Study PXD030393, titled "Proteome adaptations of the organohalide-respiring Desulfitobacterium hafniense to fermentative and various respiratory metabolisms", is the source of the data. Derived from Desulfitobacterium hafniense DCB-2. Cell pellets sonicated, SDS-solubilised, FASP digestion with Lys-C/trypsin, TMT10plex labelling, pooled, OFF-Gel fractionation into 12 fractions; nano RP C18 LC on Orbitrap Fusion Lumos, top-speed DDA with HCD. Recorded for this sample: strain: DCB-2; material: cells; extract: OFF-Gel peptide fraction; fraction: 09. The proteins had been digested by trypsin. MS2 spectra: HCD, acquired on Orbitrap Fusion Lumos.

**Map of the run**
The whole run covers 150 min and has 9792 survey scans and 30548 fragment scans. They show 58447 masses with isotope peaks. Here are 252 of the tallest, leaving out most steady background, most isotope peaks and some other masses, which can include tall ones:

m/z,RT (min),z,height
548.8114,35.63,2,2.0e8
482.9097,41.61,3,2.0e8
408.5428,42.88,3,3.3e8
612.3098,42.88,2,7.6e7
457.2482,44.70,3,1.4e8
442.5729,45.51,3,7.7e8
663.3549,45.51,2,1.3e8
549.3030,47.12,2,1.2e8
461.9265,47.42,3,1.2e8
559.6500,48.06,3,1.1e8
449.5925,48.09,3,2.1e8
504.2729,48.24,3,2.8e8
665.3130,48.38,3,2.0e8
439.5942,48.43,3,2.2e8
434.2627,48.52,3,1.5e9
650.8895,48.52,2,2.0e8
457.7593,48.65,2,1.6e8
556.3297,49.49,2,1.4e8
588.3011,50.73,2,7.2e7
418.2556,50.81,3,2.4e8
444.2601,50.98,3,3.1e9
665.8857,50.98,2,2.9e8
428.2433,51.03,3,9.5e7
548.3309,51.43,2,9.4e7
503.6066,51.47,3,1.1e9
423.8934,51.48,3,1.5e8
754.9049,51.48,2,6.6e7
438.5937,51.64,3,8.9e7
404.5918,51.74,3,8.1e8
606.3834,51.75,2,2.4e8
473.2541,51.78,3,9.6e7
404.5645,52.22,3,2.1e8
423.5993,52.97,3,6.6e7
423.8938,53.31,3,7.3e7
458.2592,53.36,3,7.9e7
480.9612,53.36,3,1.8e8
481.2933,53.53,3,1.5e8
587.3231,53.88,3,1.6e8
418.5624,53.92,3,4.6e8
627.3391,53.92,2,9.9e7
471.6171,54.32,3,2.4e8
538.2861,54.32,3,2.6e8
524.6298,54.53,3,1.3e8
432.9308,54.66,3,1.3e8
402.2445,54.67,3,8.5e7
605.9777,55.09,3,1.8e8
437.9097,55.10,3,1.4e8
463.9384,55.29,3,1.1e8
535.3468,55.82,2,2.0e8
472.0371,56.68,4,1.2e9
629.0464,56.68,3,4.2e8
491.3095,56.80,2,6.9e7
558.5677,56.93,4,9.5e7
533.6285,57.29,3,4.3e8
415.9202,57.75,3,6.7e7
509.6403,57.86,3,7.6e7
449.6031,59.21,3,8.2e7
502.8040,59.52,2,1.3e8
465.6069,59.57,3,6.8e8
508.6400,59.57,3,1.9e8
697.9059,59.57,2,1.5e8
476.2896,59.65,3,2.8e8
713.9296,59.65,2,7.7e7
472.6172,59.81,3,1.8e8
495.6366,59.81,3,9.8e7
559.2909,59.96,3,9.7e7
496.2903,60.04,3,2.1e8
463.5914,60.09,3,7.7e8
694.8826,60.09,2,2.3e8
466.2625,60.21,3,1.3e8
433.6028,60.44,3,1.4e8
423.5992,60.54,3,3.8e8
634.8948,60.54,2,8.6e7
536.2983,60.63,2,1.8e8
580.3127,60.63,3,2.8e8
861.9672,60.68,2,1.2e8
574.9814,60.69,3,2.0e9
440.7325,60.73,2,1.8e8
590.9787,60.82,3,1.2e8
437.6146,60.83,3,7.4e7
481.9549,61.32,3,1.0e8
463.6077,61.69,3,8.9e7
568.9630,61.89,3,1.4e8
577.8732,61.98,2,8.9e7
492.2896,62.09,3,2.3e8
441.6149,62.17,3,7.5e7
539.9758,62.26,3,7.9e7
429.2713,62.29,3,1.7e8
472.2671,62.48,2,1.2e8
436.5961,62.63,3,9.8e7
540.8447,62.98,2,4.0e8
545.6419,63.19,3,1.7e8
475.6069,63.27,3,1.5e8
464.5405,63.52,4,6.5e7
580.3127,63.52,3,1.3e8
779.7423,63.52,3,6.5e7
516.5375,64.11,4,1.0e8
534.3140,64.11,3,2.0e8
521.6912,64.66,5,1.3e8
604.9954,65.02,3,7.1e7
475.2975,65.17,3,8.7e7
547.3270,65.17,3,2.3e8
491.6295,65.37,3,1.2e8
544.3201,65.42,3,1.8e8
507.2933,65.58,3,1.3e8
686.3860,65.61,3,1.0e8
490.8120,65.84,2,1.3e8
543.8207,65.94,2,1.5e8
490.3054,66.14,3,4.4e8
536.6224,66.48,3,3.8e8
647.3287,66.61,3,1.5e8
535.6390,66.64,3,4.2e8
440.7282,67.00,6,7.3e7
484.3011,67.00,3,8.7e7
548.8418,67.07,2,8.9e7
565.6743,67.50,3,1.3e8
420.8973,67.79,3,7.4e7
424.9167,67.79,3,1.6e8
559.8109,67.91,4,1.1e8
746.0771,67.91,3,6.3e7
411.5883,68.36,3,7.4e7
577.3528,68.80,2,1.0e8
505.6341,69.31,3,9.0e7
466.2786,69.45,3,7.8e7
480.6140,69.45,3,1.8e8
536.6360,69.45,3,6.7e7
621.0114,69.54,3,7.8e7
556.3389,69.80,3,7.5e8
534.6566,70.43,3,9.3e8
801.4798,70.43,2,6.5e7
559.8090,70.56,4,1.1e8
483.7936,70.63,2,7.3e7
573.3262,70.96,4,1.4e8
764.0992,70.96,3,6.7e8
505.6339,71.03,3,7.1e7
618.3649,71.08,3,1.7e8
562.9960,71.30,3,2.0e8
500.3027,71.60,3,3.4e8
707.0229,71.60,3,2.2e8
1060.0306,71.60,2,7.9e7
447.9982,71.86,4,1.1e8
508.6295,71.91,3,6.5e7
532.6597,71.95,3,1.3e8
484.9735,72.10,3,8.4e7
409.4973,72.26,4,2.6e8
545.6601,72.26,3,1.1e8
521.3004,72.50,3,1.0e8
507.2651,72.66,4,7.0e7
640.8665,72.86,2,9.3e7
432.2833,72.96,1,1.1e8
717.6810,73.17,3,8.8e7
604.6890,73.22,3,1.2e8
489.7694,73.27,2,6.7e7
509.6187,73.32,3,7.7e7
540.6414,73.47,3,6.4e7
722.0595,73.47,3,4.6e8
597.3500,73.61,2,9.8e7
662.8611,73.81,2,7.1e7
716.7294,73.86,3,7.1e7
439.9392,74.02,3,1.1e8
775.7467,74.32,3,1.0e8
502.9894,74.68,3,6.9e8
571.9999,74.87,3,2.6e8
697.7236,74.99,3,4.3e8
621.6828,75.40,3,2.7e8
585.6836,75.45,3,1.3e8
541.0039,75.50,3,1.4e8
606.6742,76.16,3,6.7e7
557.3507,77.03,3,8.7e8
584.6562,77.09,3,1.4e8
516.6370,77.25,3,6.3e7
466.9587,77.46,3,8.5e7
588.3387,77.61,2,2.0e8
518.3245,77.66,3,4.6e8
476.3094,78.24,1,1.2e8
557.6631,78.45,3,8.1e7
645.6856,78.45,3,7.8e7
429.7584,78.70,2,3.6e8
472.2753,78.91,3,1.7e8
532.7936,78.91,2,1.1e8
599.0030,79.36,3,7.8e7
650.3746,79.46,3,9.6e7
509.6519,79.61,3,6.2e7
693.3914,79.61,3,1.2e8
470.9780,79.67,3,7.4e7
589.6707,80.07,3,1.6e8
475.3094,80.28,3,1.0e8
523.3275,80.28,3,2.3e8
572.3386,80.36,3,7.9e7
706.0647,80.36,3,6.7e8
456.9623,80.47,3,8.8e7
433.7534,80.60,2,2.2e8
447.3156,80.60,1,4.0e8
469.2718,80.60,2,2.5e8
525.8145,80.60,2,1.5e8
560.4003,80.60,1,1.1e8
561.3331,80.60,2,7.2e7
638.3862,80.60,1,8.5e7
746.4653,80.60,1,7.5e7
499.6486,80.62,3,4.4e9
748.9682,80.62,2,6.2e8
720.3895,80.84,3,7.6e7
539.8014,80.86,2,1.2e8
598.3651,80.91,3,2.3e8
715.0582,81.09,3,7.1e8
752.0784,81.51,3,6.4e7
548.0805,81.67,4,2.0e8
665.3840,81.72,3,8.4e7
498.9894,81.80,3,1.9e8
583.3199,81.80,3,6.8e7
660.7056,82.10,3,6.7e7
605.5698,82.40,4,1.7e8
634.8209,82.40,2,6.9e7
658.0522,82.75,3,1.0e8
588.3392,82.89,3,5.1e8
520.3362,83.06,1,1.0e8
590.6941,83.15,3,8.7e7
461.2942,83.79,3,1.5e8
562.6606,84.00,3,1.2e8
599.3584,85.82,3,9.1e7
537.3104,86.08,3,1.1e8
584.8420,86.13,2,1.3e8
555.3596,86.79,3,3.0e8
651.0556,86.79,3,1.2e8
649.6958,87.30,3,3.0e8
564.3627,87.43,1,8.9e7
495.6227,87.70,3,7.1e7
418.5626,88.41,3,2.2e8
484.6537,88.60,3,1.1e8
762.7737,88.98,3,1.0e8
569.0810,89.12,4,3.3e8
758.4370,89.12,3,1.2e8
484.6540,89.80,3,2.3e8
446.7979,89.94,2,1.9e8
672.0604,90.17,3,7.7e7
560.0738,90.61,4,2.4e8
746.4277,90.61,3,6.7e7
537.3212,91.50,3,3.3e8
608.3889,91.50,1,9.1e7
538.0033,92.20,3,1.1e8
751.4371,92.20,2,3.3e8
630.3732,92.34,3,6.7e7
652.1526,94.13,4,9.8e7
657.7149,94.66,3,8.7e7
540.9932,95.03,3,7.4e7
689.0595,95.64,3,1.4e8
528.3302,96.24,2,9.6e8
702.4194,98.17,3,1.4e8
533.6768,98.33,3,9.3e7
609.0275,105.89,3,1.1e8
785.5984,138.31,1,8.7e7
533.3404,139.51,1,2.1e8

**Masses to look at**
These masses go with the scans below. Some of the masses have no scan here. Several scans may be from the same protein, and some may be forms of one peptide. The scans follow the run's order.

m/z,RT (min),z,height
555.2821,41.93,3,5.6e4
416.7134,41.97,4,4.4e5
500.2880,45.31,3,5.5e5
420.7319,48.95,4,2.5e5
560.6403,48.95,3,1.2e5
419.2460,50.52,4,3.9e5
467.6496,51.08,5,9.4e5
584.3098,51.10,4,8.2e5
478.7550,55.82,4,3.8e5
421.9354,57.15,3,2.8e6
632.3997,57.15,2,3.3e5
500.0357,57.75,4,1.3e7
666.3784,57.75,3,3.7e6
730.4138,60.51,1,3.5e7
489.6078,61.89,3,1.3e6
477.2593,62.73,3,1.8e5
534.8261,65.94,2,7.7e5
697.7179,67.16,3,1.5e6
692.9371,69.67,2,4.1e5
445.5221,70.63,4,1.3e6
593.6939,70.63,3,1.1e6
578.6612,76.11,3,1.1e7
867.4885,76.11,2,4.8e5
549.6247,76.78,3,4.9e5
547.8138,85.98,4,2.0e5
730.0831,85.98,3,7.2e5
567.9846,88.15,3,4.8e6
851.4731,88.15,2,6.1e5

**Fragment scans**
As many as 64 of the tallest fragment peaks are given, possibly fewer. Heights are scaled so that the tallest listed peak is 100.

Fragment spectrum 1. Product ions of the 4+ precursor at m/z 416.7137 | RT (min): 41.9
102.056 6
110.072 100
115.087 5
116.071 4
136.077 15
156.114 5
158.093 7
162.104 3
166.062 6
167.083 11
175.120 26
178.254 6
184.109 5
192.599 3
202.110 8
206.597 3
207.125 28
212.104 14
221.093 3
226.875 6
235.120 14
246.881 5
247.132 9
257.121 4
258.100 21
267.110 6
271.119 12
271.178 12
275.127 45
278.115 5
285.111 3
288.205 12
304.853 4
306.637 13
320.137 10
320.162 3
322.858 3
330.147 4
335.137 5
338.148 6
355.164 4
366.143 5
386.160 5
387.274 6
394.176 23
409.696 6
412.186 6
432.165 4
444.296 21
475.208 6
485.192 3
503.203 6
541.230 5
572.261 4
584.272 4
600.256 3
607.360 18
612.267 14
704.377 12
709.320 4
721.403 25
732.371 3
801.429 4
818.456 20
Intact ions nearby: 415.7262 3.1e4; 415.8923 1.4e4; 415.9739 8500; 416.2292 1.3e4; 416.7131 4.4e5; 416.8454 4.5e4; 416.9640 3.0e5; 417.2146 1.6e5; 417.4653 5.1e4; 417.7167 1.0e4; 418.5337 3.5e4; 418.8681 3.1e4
Assignments:
- y1, 175.120
- y2, 288.205
- y3, 387.274
- y4, 444.296
- y5, 607.360
- y6, 721.403
- y7, 818.456
- b2, 275.127
- b3, 412.186
- b3++, 206.597
- b4, 541.230
- b4++, 271.119
- b5, 612.267
- b5++, 306.637
- b6, 709.320
- b6++, 355.164
- y1-NH3, 158.093
- y2-NH3, 271.178
- y6-NH3, 704.377
- y7-NH3, 801.429
- b3-H2O, 394.176
- a2, 247.132
- a5, 584.272
- PN-CO internal, 184.109
- PH-CO internal, 207.125
- PN internal, 212.104
- YG internal, 221.093
- PH internal, 235.120
- HE internal, 267.110
- NY internal, 278.115
- HEA-H2O internal, 320.137
- YGV internal, 320.162
- NYG internal, 335.137
- HEA internal, 338.148
- HHEA internal, 475.208
- immonium E, 102.056
- immonium H, 110.072
- immonium Y, 136.077
Proposed sequence: HHHEAPHPNYGVLR
Conf.: 0.99
Source protein: Metal dependent phosphohydrolase (Dhaf_4392, B8FVJ5)

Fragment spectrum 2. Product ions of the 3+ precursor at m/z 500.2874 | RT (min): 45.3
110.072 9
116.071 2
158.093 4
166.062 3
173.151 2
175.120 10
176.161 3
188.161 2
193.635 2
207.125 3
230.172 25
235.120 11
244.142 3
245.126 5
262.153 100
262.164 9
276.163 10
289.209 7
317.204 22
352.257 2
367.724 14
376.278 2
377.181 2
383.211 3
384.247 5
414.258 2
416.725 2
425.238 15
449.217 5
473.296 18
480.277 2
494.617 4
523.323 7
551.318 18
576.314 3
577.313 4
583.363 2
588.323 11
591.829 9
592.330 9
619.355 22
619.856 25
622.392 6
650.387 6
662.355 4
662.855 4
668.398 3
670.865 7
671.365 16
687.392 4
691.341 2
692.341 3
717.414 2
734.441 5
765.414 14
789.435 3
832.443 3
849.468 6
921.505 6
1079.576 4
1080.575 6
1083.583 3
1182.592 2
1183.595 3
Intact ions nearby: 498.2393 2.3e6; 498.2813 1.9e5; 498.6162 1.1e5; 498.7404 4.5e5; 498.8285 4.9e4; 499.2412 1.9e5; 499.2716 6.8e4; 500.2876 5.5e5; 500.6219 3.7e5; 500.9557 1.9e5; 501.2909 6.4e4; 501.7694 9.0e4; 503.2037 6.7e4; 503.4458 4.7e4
Assignments:
- y1, 175.120
- y2, 262.153
- y3, 377.181
- y4, 734.441
- y4++, 367.724
- y5, 849.468
- y5++, 425.238
- y8++, 591.829
- b1, 317.204
- b2, 414.258
- b3, 551.318
- b3++, 276.163
- b4, 650.387
- b5, 765.414
- b5++, 383.211
- b7++, 619.355
- y1-NH3, 158.093
- y2-H2O, 244.142
- y2-NH3, 245.126
- y4-NH3, 717.414
- y5-NH3, 832.443
- y5-NH3++, 416.725
- a1, 289.209
- a3, 523.323
- a4, 622.392
- p-NH3+++, 494.617
- PH-CO internal, 207.125
- PH internal, 235.120
- PHVN(deam) internal, 449.217
- N(deam)K(tmt) internal, 473.296
- N(deam)K(tmt)D internal, 588.323
- VN(deam)K(tmt)D internal, 687.392
- PHVN(deam)K(tmt)D internal, 921.505
- immonium H, 110.072
- tag ion, 230.172
- y8++ isotope, 592.330
- b7++ isotope, 619.856
Proposed sequence: (tmt)-SPHVN(deam)K(tmt)DSR
Conf.: 0.99
Source protein: Small ribosomal subunit protein uS10 (rpsJ, B8G1W5)

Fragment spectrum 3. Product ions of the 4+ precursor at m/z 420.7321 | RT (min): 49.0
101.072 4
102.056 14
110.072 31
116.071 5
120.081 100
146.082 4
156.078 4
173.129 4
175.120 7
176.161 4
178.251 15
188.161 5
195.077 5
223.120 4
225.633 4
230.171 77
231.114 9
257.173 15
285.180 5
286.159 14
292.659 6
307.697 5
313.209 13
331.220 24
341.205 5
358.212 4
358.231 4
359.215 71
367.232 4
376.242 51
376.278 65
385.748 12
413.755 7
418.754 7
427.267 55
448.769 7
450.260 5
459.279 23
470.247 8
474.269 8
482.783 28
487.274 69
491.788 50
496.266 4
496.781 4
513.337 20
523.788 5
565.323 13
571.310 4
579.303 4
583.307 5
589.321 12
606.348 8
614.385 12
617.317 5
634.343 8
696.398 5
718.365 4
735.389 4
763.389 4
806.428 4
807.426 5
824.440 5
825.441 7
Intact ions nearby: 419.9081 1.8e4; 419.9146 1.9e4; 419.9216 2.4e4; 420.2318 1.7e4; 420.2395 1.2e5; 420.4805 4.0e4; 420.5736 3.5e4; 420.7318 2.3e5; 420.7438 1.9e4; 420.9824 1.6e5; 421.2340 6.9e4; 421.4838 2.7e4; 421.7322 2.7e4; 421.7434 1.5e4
Assignments:
- y1, 376.278
- y2, 513.337
- y2++, 257.173
- y3, 614.385
- y3++, 307.697
- y4++, 385.748
- y6++, 523.788
- b1, 359.215
- b2, 487.274
- b3, 634.343
- b4, 763.389
- y5-H2O++, 450.260
- y6-CH4SO++, 491.788
- b2-NH3, 470.247
- b3-NH3, 617.317
- a1, 331.220
- a2, 459.279
- a3, 606.348
- a4, 735.389
- immonium Q, 101.072
- immonium E, 102.056
- immonium H, 110.072
- immonium F, 120.081
- tag ion, 230.171
Proposed sequence: (tmt)-EQFEM(ox)RTHK(tmt)
Conf.: 0.99
Source protein: Small ribosomal subunit protein uS10 (rpsJ, B8G1W5)

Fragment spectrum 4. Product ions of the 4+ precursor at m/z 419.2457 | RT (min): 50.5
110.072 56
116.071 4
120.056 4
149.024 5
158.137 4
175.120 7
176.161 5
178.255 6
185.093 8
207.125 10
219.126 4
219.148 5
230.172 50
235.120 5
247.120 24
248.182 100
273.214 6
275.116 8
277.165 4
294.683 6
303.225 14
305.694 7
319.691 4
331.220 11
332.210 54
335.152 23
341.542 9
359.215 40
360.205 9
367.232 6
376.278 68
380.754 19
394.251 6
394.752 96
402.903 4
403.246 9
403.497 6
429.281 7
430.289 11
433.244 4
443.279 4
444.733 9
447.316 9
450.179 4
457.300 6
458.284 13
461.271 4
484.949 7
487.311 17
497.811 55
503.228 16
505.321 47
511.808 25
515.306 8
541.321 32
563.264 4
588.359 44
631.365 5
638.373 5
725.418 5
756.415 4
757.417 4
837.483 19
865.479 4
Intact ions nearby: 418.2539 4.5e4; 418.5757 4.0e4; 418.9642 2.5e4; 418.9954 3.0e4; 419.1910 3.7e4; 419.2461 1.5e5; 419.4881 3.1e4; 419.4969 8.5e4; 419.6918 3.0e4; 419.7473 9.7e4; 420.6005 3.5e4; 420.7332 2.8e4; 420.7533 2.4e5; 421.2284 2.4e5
Assignments:
- y1, 376.278
- y2, 447.316
- b2, 430.289
- b3, 487.311
- b4, 588.359
- tag ion, 230.172
Proposed sequence: (tmt)-ISGTYASAIMAK(tmt) with an M+3 precursor
Conf.: 0.30
Source protein: DegV family protein (Dhaf_2801, B8FXA6), if the peptide is right

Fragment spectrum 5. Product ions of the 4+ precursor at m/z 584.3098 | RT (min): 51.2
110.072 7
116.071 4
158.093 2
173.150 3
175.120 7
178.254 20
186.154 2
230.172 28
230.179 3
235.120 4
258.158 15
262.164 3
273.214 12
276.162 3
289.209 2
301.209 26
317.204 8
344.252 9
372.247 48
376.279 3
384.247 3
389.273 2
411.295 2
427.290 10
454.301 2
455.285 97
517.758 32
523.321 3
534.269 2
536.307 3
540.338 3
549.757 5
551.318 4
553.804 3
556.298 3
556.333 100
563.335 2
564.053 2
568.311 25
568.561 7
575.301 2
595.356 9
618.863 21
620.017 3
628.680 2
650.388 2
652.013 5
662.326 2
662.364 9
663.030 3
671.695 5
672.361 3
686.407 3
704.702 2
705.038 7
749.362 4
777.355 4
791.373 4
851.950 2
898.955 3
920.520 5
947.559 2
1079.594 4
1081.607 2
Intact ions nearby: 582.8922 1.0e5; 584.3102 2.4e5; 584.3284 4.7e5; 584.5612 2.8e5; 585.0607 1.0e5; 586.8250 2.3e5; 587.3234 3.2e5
Against scan 2, the neutral mass is about 835.37 Da heavier. The peaks in common include scan 2's b1, b3, b3++, b4 and y1.
Assignments:
- y1, 175.120
- y8++, 549.757
- b1, 317.204
- b3, 551.318
- b3++, 276.162
- b4, 650.388
- b7++, 618.863
- b12+++, 628.680
- b13+++, 671.695
- y1-NH3, 158.093
- y2-CH4SO, 258.158
- y4-CH4SO, 534.269
- y5-CH4SO, 662.326
- y6-CH4SO, 791.373
- y8-CH4SO++, 517.758
- a1, 289.209
- a3, 523.321
- p-CH4SO++++, 568.311
- immonium H, 110.072
- tag ion, 230.172
- p-CH4SO++++ isotope, 568.561
Proposed sequence: (tmt)-SPHVNK(tmt)DSREQFEM(ox)R
Conf.: 0.90
Source protein: Small ribosomal subunit protein uS10 (rpsJ, B8G1W5)

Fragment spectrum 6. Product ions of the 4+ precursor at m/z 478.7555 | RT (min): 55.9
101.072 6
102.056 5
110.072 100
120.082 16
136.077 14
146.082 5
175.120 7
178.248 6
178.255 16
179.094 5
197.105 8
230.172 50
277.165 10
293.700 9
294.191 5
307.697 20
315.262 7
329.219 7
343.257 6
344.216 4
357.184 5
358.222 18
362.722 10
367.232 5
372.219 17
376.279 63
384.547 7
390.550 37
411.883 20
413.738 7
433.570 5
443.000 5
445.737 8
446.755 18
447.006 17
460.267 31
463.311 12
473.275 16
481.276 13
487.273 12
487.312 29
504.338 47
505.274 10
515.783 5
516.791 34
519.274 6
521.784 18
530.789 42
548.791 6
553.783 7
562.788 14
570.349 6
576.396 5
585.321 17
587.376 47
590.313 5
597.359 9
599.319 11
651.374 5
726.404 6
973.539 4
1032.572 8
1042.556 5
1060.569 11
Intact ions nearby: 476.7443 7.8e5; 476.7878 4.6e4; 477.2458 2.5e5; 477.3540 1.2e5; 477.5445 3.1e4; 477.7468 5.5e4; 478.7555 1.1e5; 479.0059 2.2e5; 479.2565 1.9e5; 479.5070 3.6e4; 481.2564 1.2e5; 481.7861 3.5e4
Assignments:
- y1, 376.279
- y2, 504.338
- y3, 651.374
- b1, 343.257
- b3++, 307.697
- b4++, 372.219
- b5++, 445.737
- b6++, 519.274
- b7++, 562.788
- y2-NH3, 487.312
- y3-CH4SO, 587.376
- b3-NH3, 597.359
- b4-NH3, 726.404
- b6-CH4SO, 973.539
- b7-CH4SO, 1060.569
- b7-H2O++, 553.783
- a1, 315.262
- immonium Q, 101.072
- immonium E, 102.056
- immonium H, 110.072
- immonium F, 120.082
- tag ion, 230.172
Proposed sequence: (tmt)-IRDEM(ox)FSHM(ox)QK(tmt)
Conf.: 0.99
Source protein: ABC transporter related (Dhaf_2246, B8FSR6)

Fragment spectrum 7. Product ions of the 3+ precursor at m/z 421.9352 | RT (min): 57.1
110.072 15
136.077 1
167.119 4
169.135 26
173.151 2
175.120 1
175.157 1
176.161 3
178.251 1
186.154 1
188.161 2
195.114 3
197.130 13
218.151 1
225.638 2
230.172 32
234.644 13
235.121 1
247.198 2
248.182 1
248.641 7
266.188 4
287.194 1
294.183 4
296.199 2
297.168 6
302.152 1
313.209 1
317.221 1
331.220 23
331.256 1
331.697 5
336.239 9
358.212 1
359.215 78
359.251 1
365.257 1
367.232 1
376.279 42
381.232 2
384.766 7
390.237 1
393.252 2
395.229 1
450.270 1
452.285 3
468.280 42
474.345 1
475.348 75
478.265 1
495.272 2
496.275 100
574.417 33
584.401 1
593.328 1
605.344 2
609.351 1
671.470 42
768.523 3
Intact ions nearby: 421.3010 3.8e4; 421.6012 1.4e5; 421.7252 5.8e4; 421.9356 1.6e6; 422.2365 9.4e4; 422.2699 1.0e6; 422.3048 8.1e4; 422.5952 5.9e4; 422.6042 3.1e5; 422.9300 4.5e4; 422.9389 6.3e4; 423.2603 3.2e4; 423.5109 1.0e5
Assignments:
- y1, 376.279
- y2, 475.348
- y3, 574.417
- y4, 671.470
- y4++, 336.239
- y5, 768.523
- y5++, 384.766
- b1, 359.215
- b2, 496.275
- b2++, 248.641
- b3, 593.328
- b3++, 297.168
- b5++, 395.229
- y1-NH3, 359.251
- b2-H2O, 478.265
- a1, 331.220
- a2, 468.280
- PP-CO internal, 167.119
- PV-CO internal, 169.135
- PP internal, 195.114
- PV internal, 197.130
- HP internal, 235.121
- PPV internal, 294.183
- PVV internal, 296.199
- PPVV internal, 393.252
- immonium H, 110.072
- tag ion, 230.172
Proposed sequence: (tmt)-EHPPVVK(tmt)
Conf.: 0.99
Source protein: Pyruvate phosphate dikinase PEP/pyruvate-binding (Dhaf_3294, B8G2G2)

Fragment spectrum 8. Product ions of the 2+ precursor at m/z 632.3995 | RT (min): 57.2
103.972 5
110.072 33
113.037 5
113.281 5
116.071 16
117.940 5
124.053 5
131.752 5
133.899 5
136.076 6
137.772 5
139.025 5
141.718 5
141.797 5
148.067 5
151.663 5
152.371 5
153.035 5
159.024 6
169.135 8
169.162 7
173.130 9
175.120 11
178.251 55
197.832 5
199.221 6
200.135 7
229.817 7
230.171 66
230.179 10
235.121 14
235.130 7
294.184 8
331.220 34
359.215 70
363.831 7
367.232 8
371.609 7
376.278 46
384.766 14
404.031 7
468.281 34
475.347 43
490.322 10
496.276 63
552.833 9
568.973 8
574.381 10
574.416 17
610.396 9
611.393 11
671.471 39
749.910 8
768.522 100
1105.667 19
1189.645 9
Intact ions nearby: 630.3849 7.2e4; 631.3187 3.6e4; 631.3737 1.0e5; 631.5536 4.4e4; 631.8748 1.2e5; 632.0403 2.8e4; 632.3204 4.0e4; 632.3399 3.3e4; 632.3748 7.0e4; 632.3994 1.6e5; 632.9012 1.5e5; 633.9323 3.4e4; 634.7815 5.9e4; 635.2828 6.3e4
Same neutral mass as scan 7, in a different charge state and at about the same time. Shared peaks include scan 7's b1, b2, y1, y2, y3, y4, y5 and y5++.
Assignments:
- y1, 376.278
- y2, 475.347
- y3, 574.416
- y4, 671.471
- y5, 768.522
- y5++, 384.766
- b1, 359.215
- b2, 496.276
- a1, 331.220
- a2, 468.281
- HP internal, 235.121
- PPV internal, 294.184
- immonium H, 110.072
- tag ion, 230.171
Proposed sequence: (tmt)-EHPPVVK(tmt)
Conf.: 0.98
Source protein: Pyruvate phosphate dikinase PEP/pyruvate-binding (Dhaf_3294, B8G2G2)

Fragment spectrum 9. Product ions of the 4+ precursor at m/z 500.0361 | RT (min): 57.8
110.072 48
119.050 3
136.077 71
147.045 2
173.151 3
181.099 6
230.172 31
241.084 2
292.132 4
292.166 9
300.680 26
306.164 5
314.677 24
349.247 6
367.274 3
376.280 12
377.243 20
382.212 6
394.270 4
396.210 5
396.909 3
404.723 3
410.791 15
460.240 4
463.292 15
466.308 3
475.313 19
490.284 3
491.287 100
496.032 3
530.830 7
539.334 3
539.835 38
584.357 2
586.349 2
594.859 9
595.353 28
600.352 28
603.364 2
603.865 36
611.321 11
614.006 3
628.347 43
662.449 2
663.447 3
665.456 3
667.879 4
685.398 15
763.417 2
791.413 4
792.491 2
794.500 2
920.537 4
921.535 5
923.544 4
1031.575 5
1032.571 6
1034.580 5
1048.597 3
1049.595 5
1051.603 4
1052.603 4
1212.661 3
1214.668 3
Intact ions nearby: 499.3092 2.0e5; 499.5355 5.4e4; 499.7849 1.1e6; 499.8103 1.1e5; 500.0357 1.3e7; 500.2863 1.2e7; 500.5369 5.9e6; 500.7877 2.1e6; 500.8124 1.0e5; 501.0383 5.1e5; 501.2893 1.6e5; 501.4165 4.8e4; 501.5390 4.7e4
Assignments:
- y1, 376.280
- y2++, 367.274
- y3++, 410.791
- y4++, 475.313
- y5++, 539.835
- y6++, 603.865
- y7++, 685.398
- b1, 377.243
- b2, 491.287
- b3, 628.347
- b3++, 314.677
- b4, 791.413
- b4++, 396.210
- b5++, 460.240
- y4-H2O++, 466.308
- y5-H2O++, 530.830
- y6-H2O++, 594.859
- y6-NH3++, 595.353
- b3-NH3, 611.321
- b3-NH3++, 306.164
- a1, 349.247
- a2, 463.292
- a3, 600.352
- a4, 763.417
- YQ internal, 292.132
- immonium H, 110.072
- immonium Y, 136.077
- tag ion, 230.172
Proposed sequence: (tmt)-FNHYQEESK(tmt)K(tmt)
Conf.: 0.99
Source protein: DUF1232 domain-containing protein (Dhaf_0867, B8FX44)

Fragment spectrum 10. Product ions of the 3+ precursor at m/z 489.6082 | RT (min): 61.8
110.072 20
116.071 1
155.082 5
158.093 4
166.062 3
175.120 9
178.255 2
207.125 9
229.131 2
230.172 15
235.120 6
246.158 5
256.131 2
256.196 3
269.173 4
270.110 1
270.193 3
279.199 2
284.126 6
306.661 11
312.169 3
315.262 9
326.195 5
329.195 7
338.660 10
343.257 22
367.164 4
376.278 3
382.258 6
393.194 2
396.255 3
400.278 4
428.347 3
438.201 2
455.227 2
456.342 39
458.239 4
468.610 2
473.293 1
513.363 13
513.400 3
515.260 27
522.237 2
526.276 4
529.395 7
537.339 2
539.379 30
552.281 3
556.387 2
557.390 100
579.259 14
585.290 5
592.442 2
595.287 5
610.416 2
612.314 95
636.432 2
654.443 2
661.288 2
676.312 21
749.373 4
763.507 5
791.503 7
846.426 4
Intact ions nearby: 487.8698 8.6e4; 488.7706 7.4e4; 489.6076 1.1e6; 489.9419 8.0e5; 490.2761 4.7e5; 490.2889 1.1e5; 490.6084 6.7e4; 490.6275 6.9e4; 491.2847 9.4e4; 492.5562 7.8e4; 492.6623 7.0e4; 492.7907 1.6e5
Assignments:
- y1, 175.120
- y2, 246.158
- y3, 393.194
- y4, 522.237
- y5, 579.259
- y6, 676.312
- y6++, 338.660
- b1, 343.257
- b2, 456.342
- b3, 557.390
- b4, 654.443
- b5, 791.503
- b5++, 396.255
- b7++, 473.293
- y1-NH3, 158.093
- y2-NH3, 229.131
- y3-CH4SO, 329.195
- y4-CH4SO, 458.239
- y5-CH4SO, 515.260
- y6-CH4SO, 612.314
- y6-CH4SO++, 306.661
- y7-CH4SO, 749.373
- y8-CH4SO, 846.426
- b3-H2O, 539.379
- b4-H2O, 636.432
- a1, 315.262
- a2, 428.347
- a3, 529.395
- a5, 763.507
- PG internal, 155.082
- PH-CO internal, 207.125
- PH internal, 235.120
- PGE internal, 284.126
- immonium H, 110.072
- tag ion, 230.172
Proposed sequence: (tmt)-ILTPHPGEM(ox)AR
Conf.: 0.99
Source protein: Bifunctional NAD(P)H-hydrate repair enzyme (nnrD, B8G279)

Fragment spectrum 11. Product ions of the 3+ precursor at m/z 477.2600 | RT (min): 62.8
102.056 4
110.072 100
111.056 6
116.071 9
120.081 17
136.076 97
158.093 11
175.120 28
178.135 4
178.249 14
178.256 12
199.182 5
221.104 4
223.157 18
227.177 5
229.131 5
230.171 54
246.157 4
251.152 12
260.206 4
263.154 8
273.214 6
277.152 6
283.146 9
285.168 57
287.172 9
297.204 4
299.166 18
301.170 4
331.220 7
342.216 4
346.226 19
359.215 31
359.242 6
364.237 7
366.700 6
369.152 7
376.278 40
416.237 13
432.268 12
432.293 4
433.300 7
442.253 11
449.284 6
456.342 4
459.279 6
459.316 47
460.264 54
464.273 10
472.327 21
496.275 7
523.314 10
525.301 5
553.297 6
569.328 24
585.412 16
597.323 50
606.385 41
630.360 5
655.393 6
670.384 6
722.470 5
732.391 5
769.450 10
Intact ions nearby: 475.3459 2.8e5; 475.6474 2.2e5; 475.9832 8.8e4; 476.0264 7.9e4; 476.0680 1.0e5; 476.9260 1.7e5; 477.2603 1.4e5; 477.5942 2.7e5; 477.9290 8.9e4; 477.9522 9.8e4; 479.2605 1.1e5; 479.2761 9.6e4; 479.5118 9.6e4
Assignments:
- y1, 376.278
- y2, 523.314
- y3, 670.384
- b1, 359.215
- b2, 460.264
- b3, 597.323
- b3++, 299.166
- y2-CH4SO, 459.316
- y3-CH4SO, 606.385
- y4-CH4SO, 769.450
- b2-H2O, 442.253
- a1, 331.220
- a2, 432.268
- a3, 569.328
- immonium E, 102.056
- immonium H, 110.072
- immonium F, 120.081
- immonium Y, 136.076
- tag ion, 230.171
Proposed sequence: (tmt)-ETHYFM(ox)K(tmt)
Conf.: 0.99
Source protein: Stage 0 sporulation protein A homolog (Dhaf_0493, B8FU11)

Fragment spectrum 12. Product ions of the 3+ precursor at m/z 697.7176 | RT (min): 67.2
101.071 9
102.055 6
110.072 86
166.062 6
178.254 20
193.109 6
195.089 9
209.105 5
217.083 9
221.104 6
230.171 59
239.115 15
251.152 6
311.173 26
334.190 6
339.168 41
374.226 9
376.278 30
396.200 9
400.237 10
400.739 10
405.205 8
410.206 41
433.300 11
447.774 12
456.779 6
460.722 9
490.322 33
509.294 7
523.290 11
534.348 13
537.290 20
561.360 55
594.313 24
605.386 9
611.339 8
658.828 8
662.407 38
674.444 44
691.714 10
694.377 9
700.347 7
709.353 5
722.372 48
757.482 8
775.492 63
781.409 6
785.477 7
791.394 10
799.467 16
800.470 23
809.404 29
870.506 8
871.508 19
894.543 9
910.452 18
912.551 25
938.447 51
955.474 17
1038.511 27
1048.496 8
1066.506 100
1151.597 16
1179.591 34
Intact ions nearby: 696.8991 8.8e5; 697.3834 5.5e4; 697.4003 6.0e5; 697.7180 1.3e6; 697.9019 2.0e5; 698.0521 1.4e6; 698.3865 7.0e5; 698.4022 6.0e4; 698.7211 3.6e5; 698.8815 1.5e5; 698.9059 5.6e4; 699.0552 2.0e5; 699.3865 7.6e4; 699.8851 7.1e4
Assignments:
- y1, 376.278
- y2, 490.322
- y3, 561.360
- y4, 674.444
- y5, 775.492
- y6, 912.551
- y6++, 456.779
- b2, 374.226
- b3, 537.290
- b4, 594.313
- b5, 722.372
- b6, 809.404
- b7, 938.447
- b8, 1066.506
- b9, 1179.591
- b10++, 658.828
- b11++, 709.353
- y5-H2O, 757.482
- y6-H2O, 894.543
- y6-H2O++, 447.774
- b6-H2O, 791.394
- b8-H2O, 1048.496
- b11-H2O++, 700.347
- a3, 509.294
- a5, 694.377
- a6, 781.409
- a7, 910.452
- a8, 1038.511
- a9, 1151.597
- p-H2O+++, 691.714
- SE internal, 217.083
- HT-H2O internal, 221.104
- HT internal, 239.115
- IH internal, 251.152
- immonium Q, 101.071
- immonium E, 102.055
- immonium H, 110.072
- tag ion, 230.171
Proposed sequence: (tmt)-GSYGQSEQIHTLANK(tmt)
Conf.: 0.99
Source protein: Substrate-binding region of ABC-type glycine betaine transport system (Dhaf_2308, B8FTA5)

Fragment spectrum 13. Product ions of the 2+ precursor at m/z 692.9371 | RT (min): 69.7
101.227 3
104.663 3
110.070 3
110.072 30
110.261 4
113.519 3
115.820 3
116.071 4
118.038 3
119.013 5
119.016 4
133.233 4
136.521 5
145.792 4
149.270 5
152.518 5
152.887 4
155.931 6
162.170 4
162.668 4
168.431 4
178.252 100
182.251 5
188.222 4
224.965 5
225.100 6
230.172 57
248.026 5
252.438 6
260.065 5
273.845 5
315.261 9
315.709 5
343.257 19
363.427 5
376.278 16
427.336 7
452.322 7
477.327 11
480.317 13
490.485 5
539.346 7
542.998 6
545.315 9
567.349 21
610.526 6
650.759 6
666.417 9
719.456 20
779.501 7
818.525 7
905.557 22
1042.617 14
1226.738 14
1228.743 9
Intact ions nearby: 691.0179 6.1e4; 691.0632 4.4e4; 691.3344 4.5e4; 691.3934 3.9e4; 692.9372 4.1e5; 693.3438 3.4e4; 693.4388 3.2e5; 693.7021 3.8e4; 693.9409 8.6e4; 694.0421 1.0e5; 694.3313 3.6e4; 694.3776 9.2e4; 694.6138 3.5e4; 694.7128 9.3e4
Assignments:
- y1, 376.278
- y2, 477.327
- y4, 719.456
- y5, 818.525
- y6, 905.557
- y7, 1042.617
- b1, 343.257
- b2, 480.317
- b3, 567.349
- b4, 666.417
- b5, 779.501
- a1, 315.261
- a2, 452.322
- immonium H, 110.072
- tag ion, 230.172
Proposed sequence: (tmt)-LHSVIETK(tmt)
Conf.: 0.99
Source protein: Flagellar motor switch protein FliM (Dhaf_4143, B8FTQ9)

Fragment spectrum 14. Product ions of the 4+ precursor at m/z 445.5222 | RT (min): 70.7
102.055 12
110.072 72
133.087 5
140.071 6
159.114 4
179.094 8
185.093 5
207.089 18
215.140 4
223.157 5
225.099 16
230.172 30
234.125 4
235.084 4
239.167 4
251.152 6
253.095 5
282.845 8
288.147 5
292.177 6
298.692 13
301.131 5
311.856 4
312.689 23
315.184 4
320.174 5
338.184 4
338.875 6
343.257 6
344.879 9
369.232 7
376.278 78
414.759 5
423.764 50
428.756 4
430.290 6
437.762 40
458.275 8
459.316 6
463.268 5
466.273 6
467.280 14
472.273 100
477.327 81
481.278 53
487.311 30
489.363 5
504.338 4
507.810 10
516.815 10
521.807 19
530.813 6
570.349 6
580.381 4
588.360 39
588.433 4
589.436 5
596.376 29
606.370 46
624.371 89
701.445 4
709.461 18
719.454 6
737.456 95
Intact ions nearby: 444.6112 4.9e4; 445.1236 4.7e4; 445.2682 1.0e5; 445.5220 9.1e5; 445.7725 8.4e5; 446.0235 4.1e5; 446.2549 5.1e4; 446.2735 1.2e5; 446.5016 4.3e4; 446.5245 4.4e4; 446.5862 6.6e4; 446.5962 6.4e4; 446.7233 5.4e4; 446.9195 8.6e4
Compared with scan 13, this peptide measures about 394.20 Da heavier. Shared peaks include scan 13's b1, y1, y2 and y4.
Assignments:
- y1, 376.278
- y2, 477.327
- y2++, 239.167
- y3, 606.370
- y4, 719.454
- y7++, 521.807
- b1, 343.257
- b2, 430.290
- b3, 487.311
- b4, 624.371
- b4++, 312.689
- b5, 737.456
- b5++, 369.232
- b6++, 437.762
- b6+++, 292.177
- b7++, 481.278
- b8++, 530.813
- y3-H2O, 588.360
- y4-H2O, 701.445
- b6-H2O++, 428.756
- b7-H2O++, 472.273
- a3, 459.316
- a4, 596.376
- a5, 709.461
- HS-H2O internal, 207.089
- HL-CO internal, 223.157
- HS internal, 225.099
- HL internal, 251.152
- LHS-H2O internal, 320.174
- LHS internal, 338.184
- immonium E, 102.055
- immonium H, 110.072
- tag ion, 230.172
Proposed sequence: (tmt)-LSGHLHSVIETK(tmt)
Conf.: 0.99
Source protein: Flagellar motor switch protein FliM (Dhaf_4143, B8FTQ9)

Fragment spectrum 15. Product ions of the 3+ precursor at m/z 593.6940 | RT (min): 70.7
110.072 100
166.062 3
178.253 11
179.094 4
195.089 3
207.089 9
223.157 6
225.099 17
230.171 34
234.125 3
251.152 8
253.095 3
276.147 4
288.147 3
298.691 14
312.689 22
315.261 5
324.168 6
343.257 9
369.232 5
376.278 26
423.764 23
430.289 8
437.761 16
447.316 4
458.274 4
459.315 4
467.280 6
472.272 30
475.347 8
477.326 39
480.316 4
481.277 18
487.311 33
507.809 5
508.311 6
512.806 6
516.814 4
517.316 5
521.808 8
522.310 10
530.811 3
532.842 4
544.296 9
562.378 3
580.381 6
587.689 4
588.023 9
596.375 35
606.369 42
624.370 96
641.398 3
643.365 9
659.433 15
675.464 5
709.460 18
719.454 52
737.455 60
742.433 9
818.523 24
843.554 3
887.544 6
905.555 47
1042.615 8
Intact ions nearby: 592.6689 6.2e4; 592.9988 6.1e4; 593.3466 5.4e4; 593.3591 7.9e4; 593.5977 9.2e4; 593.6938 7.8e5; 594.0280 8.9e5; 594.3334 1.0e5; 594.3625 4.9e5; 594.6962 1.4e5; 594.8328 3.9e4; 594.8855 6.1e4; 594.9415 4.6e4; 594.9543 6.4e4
Same neutral mass as scan 14, at another charge and at about the same time. The peaks in common include scan 14's b6++, b7++, b8++, y1, y2, y3, y4 and y7++.
Assignments:
- y1, 376.278
- y2, 477.326
- y3, 606.369
- y4, 719.454
- y5, 818.523
- y6, 905.555
- y7, 1042.615
- y7++, 521.808
- b1, 343.257
- b2, 430.289
- b3, 487.311
- b4, 624.370
- b4++, 312.689
- b5, 737.455
- b5++, 369.232
- b6++, 437.761
- b7++, 481.277
- b8++, 530.811
- y6-H2O, 887.544
- y7-H2O++, 512.806
- b7-H2O++, 472.272
- a1, 315.261
- a3, 459.315
- a4, 596.375
- a5, 709.460
- p-H2O+++, 587.689
- p-NH3+++, 588.023
- GH internal, 195.089
- HS-H2O internal, 207.089
- HL-CO internal, 223.157
- HS internal, 225.099
- HL internal, 251.152
- HSV internal, 324.168
- immonium H, 110.072
- tag ion, 230.171
Proposed sequence: (tmt)-LSGHLHSVIETK(tmt)
Conf.: 0.99
Source protein: Flagellar motor switch protein FliM (Dhaf_4143, B8FTQ9)

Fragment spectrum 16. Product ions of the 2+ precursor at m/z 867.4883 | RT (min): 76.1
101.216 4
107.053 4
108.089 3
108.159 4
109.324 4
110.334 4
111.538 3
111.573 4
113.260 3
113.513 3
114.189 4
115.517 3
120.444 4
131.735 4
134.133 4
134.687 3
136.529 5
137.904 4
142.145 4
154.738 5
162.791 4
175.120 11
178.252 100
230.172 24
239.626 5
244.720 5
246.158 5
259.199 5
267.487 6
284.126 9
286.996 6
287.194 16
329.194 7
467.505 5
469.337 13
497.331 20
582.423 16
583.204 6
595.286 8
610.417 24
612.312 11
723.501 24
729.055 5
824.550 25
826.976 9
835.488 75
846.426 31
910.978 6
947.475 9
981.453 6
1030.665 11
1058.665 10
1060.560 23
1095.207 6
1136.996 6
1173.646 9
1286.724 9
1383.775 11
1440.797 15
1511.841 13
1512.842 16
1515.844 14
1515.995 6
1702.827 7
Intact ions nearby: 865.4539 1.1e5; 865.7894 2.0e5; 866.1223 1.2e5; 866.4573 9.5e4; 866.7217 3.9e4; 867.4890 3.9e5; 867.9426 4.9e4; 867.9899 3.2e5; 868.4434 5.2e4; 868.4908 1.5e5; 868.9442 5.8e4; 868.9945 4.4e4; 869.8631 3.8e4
Against scan 10, this peptide measures about 267.16 Da heavier. The peaks in common include that scan's y1 and y2. Moved by the same mass: scan 10's b1 to 610.417 (b4 here), b2 to 723.501 (b5 here), b3 to 824.550 (b6 here), b5 to 1058.665 (b8 here).
Assignments:
- y1, 175.120
- y2, 246.158
- b1, 287.194
- b3, 497.331
- b4, 610.417
- b5, 723.501
- b6, 824.550
- b8, 1058.665
- y3-CH4SO, 329.194
- y6-CH4SO, 612.312
- y8-CH4SO, 846.426
- y9-CH4SO, 947.475
- y10-CH4SO, 1060.560
- y11-CH4SO, 1173.646
- y12-CH4SO, 1286.724
- y13-CH4SO, 1383.775
- a1, 259.199
- a3, 469.337
- a4, 582.423
- a8, 1030.665
- p-CH4SO++, 835.488
- PGE internal, 284.126
- tag ion, 230.172
Proposed sequence: (tmt)-GPLILTPHPGEM(ox)AR
Conf.: 0.99
Source protein: Bifunctional NAD(P)H-hydrate repair enzyme (nnrD, B8G279)

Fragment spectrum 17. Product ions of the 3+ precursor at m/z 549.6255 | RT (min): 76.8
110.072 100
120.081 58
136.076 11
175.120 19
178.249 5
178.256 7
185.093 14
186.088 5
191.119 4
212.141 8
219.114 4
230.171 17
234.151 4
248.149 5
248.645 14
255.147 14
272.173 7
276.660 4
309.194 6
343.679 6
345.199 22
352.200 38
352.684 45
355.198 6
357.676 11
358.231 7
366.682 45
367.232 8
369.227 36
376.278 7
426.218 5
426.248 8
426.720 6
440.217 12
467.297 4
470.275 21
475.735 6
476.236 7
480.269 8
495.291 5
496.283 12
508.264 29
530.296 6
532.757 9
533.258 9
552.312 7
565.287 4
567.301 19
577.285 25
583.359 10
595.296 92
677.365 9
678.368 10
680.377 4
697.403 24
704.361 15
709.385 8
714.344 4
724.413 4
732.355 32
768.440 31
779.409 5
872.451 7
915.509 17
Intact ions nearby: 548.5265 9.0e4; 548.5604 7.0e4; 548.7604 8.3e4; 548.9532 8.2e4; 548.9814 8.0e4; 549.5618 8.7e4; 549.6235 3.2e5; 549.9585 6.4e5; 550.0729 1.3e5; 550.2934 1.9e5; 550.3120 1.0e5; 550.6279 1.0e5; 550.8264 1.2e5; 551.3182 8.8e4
Assignments:
- y1, 175.120
- y2, 272.173
- y3, 369.227
- y4, 470.275
- y5, 583.359
- y6, 697.403
- y7, 768.440
- y8, 915.509
- b1, 345.199
- b2, 508.264
- b3, 595.296
- b4, 732.355
- b4++, 366.682
- b5++, 440.217
- b6++, 475.735
- b7++, 532.757
- y2-NH3, 255.147
- y3-NH3, 352.200
- y6-NH3, 680.377
- b3-H2O, 577.285
- b4-H2O, 714.344
- b4-H2O++, 357.676
- a2, 480.269
- a3, 567.301
- a4, 704.361
- AN internal, 186.088
- FA-CO internal, 191.119
- FA internal, 219.114
- immonium H, 110.072
- immonium F, 120.081
- immonium Y, 136.076
- tag ion, 230.171
- b6++ isotope, 476.236
- b7++ isotope, 533.258
Proposed sequence: (tmt)-DYSHFANLTPPR
Conf.: 0.99
Source protein: Pyruvate phosphate dikinase PEP/pyruvate-binding (Dhaf_3294, B8G2G2)

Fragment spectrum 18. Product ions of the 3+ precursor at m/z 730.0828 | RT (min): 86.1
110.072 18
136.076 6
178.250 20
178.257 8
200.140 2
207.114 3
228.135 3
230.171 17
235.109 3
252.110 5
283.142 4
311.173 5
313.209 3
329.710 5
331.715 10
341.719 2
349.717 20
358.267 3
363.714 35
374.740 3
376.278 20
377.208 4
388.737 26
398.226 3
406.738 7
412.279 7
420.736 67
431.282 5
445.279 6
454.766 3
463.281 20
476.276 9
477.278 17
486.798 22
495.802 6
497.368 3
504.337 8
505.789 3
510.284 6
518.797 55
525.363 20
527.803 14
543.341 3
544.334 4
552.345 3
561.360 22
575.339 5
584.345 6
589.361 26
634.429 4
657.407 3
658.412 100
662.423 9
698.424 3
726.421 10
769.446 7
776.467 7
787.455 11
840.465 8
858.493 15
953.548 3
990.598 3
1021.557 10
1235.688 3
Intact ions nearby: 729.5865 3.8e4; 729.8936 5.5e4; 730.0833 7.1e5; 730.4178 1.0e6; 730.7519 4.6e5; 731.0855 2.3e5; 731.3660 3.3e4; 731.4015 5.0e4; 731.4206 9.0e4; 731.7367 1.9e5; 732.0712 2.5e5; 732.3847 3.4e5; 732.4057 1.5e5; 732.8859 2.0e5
Assignments:
- y1, 376.278
- y2, 504.337
- y3, 561.360
- y4, 658.412
- y4++, 329.710
- y5, 787.455
- y6, 858.493
- y7, 1021.557
- y9, 1235.688
- b1, 377.208
- b2, 476.276
- b3, 589.361
- b4, 726.421
- b4++, 363.714
- b5, 840.465
- b5++, 420.736
- b6, 953.548
- b6++, 477.278
- b7++, 527.803
- b8++, 584.345
- y1-H2O, 358.267
- y3-NH3, 544.334
- y5-H2O, 769.446
- b2-CH4SO, 412.279
- b3-CH4SO, 525.363
- b4-CH4SO, 662.423
- b5-CH4SO, 776.467
- b7-CH4SO, 990.598
- b7-H2O++, 518.797
- b8-H2O++, 575.339
- a4, 698.424
- NI-CO internal, 200.140
- YA-CO internal, 207.114
- NI internal, 228.135
- YA internal, 235.109
- HN internal, 252.110
- PGQ internal, 283.142
- immonium H, 110.072
- immonium Y, 136.076
- tag ion, 230.171
Proposed sequence: (tmt)-M(ox)VLHNITLYAEPGQK(tmt)
Conf.: 0.99
Source protein: ABC transporter related (Dhaf_2246, B8FSR6)

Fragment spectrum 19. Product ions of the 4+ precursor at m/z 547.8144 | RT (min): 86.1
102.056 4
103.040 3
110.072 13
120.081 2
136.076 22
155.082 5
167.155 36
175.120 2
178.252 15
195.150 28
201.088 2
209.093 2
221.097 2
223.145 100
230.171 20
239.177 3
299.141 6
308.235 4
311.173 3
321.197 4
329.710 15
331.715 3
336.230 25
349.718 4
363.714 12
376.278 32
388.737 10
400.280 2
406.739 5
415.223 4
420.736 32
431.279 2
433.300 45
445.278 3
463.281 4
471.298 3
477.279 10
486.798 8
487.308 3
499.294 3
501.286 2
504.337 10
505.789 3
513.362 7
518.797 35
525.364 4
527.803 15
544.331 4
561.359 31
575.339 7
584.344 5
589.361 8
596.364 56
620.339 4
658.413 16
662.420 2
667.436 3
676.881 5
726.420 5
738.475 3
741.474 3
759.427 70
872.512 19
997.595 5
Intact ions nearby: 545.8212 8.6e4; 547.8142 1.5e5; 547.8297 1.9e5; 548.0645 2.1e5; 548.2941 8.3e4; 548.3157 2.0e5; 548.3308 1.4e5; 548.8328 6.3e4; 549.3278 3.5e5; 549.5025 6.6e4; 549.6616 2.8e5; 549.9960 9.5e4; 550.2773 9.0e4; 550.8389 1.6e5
Same neutral mass as scan 18, at another charge and at about the same time. Recurring here: scan 18's b6++, b7++, b8++, y1, y2, y3, y4 and y4++.
Assignments:
- y1, 376.278
- y2, 504.337
- y3, 561.359
- y4, 658.413
- y4++, 329.710
- b3, 589.361
- b4, 726.420
- b4++, 363.714
- b5++, 420.736
- b6++, 477.279
- b7++, 527.803
- b8++, 584.344
- y2-NH3, 487.308
- y3-NH3, 544.331
- y4-NH3++, 321.197
- b3-CH4SO, 525.364
- b4-CH4SO, 662.420
- b7-H2O++, 518.797
- b8-H2O++, 575.339
- immonium E, 102.056
- immonium H, 110.072
- immonium Y, 136.076
- tag ion, 230.171
Proposed sequence: (tmt)-M(ox)VLHNITLYAEPGQK(tmt)
Conf.: 0.99
Source protein: ABC transporter related (Dhaf_2246, B8FSR6)

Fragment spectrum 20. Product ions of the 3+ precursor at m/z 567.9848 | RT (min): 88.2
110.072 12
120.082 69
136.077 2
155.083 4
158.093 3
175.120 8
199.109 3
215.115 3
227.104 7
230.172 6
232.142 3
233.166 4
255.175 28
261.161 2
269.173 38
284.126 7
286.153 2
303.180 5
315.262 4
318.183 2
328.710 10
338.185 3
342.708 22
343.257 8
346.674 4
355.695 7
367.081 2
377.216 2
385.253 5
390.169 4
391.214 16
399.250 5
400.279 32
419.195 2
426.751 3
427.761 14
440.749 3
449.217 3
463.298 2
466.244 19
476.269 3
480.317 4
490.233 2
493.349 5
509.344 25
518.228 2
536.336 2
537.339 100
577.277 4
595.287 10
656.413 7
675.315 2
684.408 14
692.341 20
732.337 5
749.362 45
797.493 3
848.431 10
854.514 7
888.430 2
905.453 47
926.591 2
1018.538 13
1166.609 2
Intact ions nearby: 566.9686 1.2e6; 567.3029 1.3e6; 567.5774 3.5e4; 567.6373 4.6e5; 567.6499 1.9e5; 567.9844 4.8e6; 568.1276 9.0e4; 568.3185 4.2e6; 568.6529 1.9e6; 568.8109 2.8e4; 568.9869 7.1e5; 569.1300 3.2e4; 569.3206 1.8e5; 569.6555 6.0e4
Assignments:
- y1, 175.120
- y2, 232.142
- y3, 303.180
- y4, 466.244
- y5, 595.287
- y6, 692.341
- y6++, 346.674
- y7, 749.362
- y8, 848.431
- y9, 905.453
- y10, 1018.538
- b1, 343.257
- b2, 400.279
- b3, 537.339
- b3++, 269.173
- b4, 684.408
- b4++, 342.708
- b5, 797.493
- b5++, 399.250
- b6, 854.514
- b6++, 427.761
- y1-NH3, 158.093
- y2-NH3, 215.115
- y3-NH3, 286.153
- y4-NH3, 449.217
- y5-H2O, 577.277
- y6-NH3, 675.315
- y7-NH3, 732.337
- y9-NH3, 888.430
- a1, 315.262
- a3, 509.344
- a4, 656.413
- GP internal, 155.083
- PE-CO internal, 199.109
- PE internal, 227.104
- FL-CO internal, 233.166
- FL internal, 261.161
- GPE internal, 284.126
- FLG internal, 318.183
- PEY internal, 390.169
- PEYAG internal, 518.228
- immonium H, 110.072
- immonium F, 120.082
- immonium Y, 136.077
- tag ion, 230.172
Proposed sequence: (tmt)-LGHFLGVGPEYAGR
Conf.: 0.99
Source protein: Bifunctional NAD(P)H-hydrate repair enzyme (nnrD, B8G279)

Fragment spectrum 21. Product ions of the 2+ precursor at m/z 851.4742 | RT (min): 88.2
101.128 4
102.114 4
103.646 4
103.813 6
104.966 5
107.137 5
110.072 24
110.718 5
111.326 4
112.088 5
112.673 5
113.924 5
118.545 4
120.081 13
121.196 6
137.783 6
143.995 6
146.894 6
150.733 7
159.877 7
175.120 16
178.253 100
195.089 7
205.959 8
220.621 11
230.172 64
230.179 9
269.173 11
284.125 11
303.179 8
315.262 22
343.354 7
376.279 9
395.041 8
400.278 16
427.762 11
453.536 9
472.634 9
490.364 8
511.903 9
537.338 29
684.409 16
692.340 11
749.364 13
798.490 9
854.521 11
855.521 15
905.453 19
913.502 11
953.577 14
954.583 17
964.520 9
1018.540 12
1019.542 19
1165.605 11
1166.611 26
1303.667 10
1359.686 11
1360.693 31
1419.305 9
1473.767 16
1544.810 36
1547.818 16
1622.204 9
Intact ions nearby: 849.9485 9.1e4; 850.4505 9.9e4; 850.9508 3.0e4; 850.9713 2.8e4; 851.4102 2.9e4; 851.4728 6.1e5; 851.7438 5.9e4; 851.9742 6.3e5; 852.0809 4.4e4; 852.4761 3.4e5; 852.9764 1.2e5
The same neutral mass as scan 20, in a different charge state and at about the same time. The peaks in common include that scan's b4, b6, y1, y3, y6, y7, y9 and y10.
Assignments:
- y1, 175.120
- y3, 303.179
- y6, 692.340
- y7, 749.364
- y9, 905.453
- y10, 1018.540
- y11, 1165.605
- y13, 1359.686
- b2, 400.278
- b3, 537.338
- b4, 684.409
- b6, 854.521
- b7, 953.577
- a1, 315.262
- GPE internal, 284.125
- immonium H, 110.072
- immonium R-NH3, 112.088
- immonium F, 120.081
- tag ion, 230.172
Proposed sequence: (tmt)-LGHFLGVGPEYAGR
Conf.: 0.99
Source protein: Bifunctional NAD(P)H-hydrate repair enzyme (nnrD, B8G279)

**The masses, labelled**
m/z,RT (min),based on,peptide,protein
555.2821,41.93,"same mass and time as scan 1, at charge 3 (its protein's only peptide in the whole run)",HHHEAPHPNYGVLR,Metal dependent phosphohydrolase (B8FVJ5) (rests on one peptide)
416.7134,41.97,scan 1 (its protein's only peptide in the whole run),HHHEAPHPNYGVLR,Metal dependent phosphohydrolase (B8FVJ5) (rests on one peptide)
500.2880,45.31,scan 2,(tmt)-SPHVN(deam)K(tmt)DSR,rpsJ
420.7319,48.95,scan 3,(tmt)-EQFEM(ox)RTHK(tmt),rpsJ
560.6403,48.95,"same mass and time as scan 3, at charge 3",(tmt)-EQFEM(ox)RTHK(tmt),rpsJ
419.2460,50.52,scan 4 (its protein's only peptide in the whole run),(tmt)-ISGTYASAIMAK(tmt) with an M+3 precursor (only a guess),"DegV family protein (B8FXA6), if the peptide is right (rests on one peptide)"
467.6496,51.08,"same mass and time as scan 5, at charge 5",(tmt)-SPHVNK(tmt)DSREQFEM(ox)R,rpsJ
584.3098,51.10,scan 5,(tmt)-SPHVNK(tmt)DSREQFEM(ox)R,rpsJ
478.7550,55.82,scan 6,(tmt)-IRDEM(ox)FSHM(ox)QK(tmt),ABC transporter related (B8FSR6)
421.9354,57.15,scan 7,(tmt)-EHPPVVK(tmt),Pyruvate phosphate dikinase PEP/pyruvate-binding (B8G2G2)
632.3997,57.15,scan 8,(tmt)-EHPPVVK(tmt),Pyruvate phosphate dikinase PEP/pyruvate-binding (B8G2G2)
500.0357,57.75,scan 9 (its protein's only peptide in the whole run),(tmt)-FNHYQEESK(tmt)K(tmt),DUF1232 domain-containing protein (B8FX44) (rests on one peptide)
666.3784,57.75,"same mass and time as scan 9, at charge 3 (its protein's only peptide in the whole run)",(tmt)-FNHYQEESK(tmt)K(tmt),DUF1232 domain-containing protein (B8FX44) (rests on one peptide)
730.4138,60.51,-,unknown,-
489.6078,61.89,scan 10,(tmt)-ILTPHPGEM(ox)AR,nnrD
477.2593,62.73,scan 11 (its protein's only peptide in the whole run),(tmt)-ETHYFM(ox)K(tmt),Stage 0 sporulation protein A homolog (B8FU11) (rests on one peptide)
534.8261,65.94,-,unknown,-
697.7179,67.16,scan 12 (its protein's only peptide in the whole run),(tmt)-GSYGQSEQIHTLANK(tmt),Substrate-binding region of ABC-type glycine betaine transport system (B8FTA5) (rests on one peptide)
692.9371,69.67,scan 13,(tmt)-LHSVIETK(tmt),Flagellar motor switch protein FliM (B8FTQ9)
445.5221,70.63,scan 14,(tmt)-LSGHLHSVIETK(tmt),Flagellar motor switch protein FliM (B8FTQ9)
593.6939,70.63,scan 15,(tmt)-LSGHLHSVIETK(tmt),Flagellar motor switch protein FliM (B8FTQ9)
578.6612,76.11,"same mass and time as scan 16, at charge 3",(tmt)-GPLILTPHPGEM(ox)AR,nnrD
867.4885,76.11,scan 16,(tmt)-GPLILTPHPGEM(ox)AR,nnrD
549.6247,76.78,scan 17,(tmt)-DYSHFANLTPPR,Pyruvate phosphate dikinase PEP/pyruvate-binding (B8G2G2)
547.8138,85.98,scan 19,(tmt)-M(ox)VLHNITLYAEPGQK(tmt),ABC transporter related (B8FSR6)
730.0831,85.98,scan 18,(tmt)-M(ox)VLHNITLYAEPGQK(tmt),ABC transporter related (B8FSR6)
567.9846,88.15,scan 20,(tmt)-LGHFLGVGPEYAGR,nnrD
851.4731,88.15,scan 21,(tmt)-LGHFLGVGPEYAGR,nnrD

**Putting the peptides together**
- Scans 2, 3 and 5: 3 peptides of Small ribosomal subunit protein uS10 (rpsJ, B8G1W5). These scans cover residues 54-71 of its 102 residues.
- Scans 6, 18 and 19: 2 peptides of ABC transporter related (Dhaf_2246, B8FSR6). These scans cover residues 126-136 and 425-439 of its 650 residues.
- Scans 7, 8 and 17: 2 peptides of Pyruvate phosphate dikinase PEP/pyruvate-binding (Dhaf_3294, B8G2G2). These scans cover residues 512-518 and 703-714 of its 837 residues.
- Scans 10, 16, 20 and 21: 3 peptides of Bifunctional NAD(P)H-hydrate repair enzyme (nnrD, B8G279). These scans cover residues 198-211 and 384-397 of its 521 residues.
- Scans 13, 14 and 15: 2 peptides of Flagellar motor switch protein FliM (Dhaf_4143, B8FTQ9). These scans cover residues 70-81 of its 331 residues.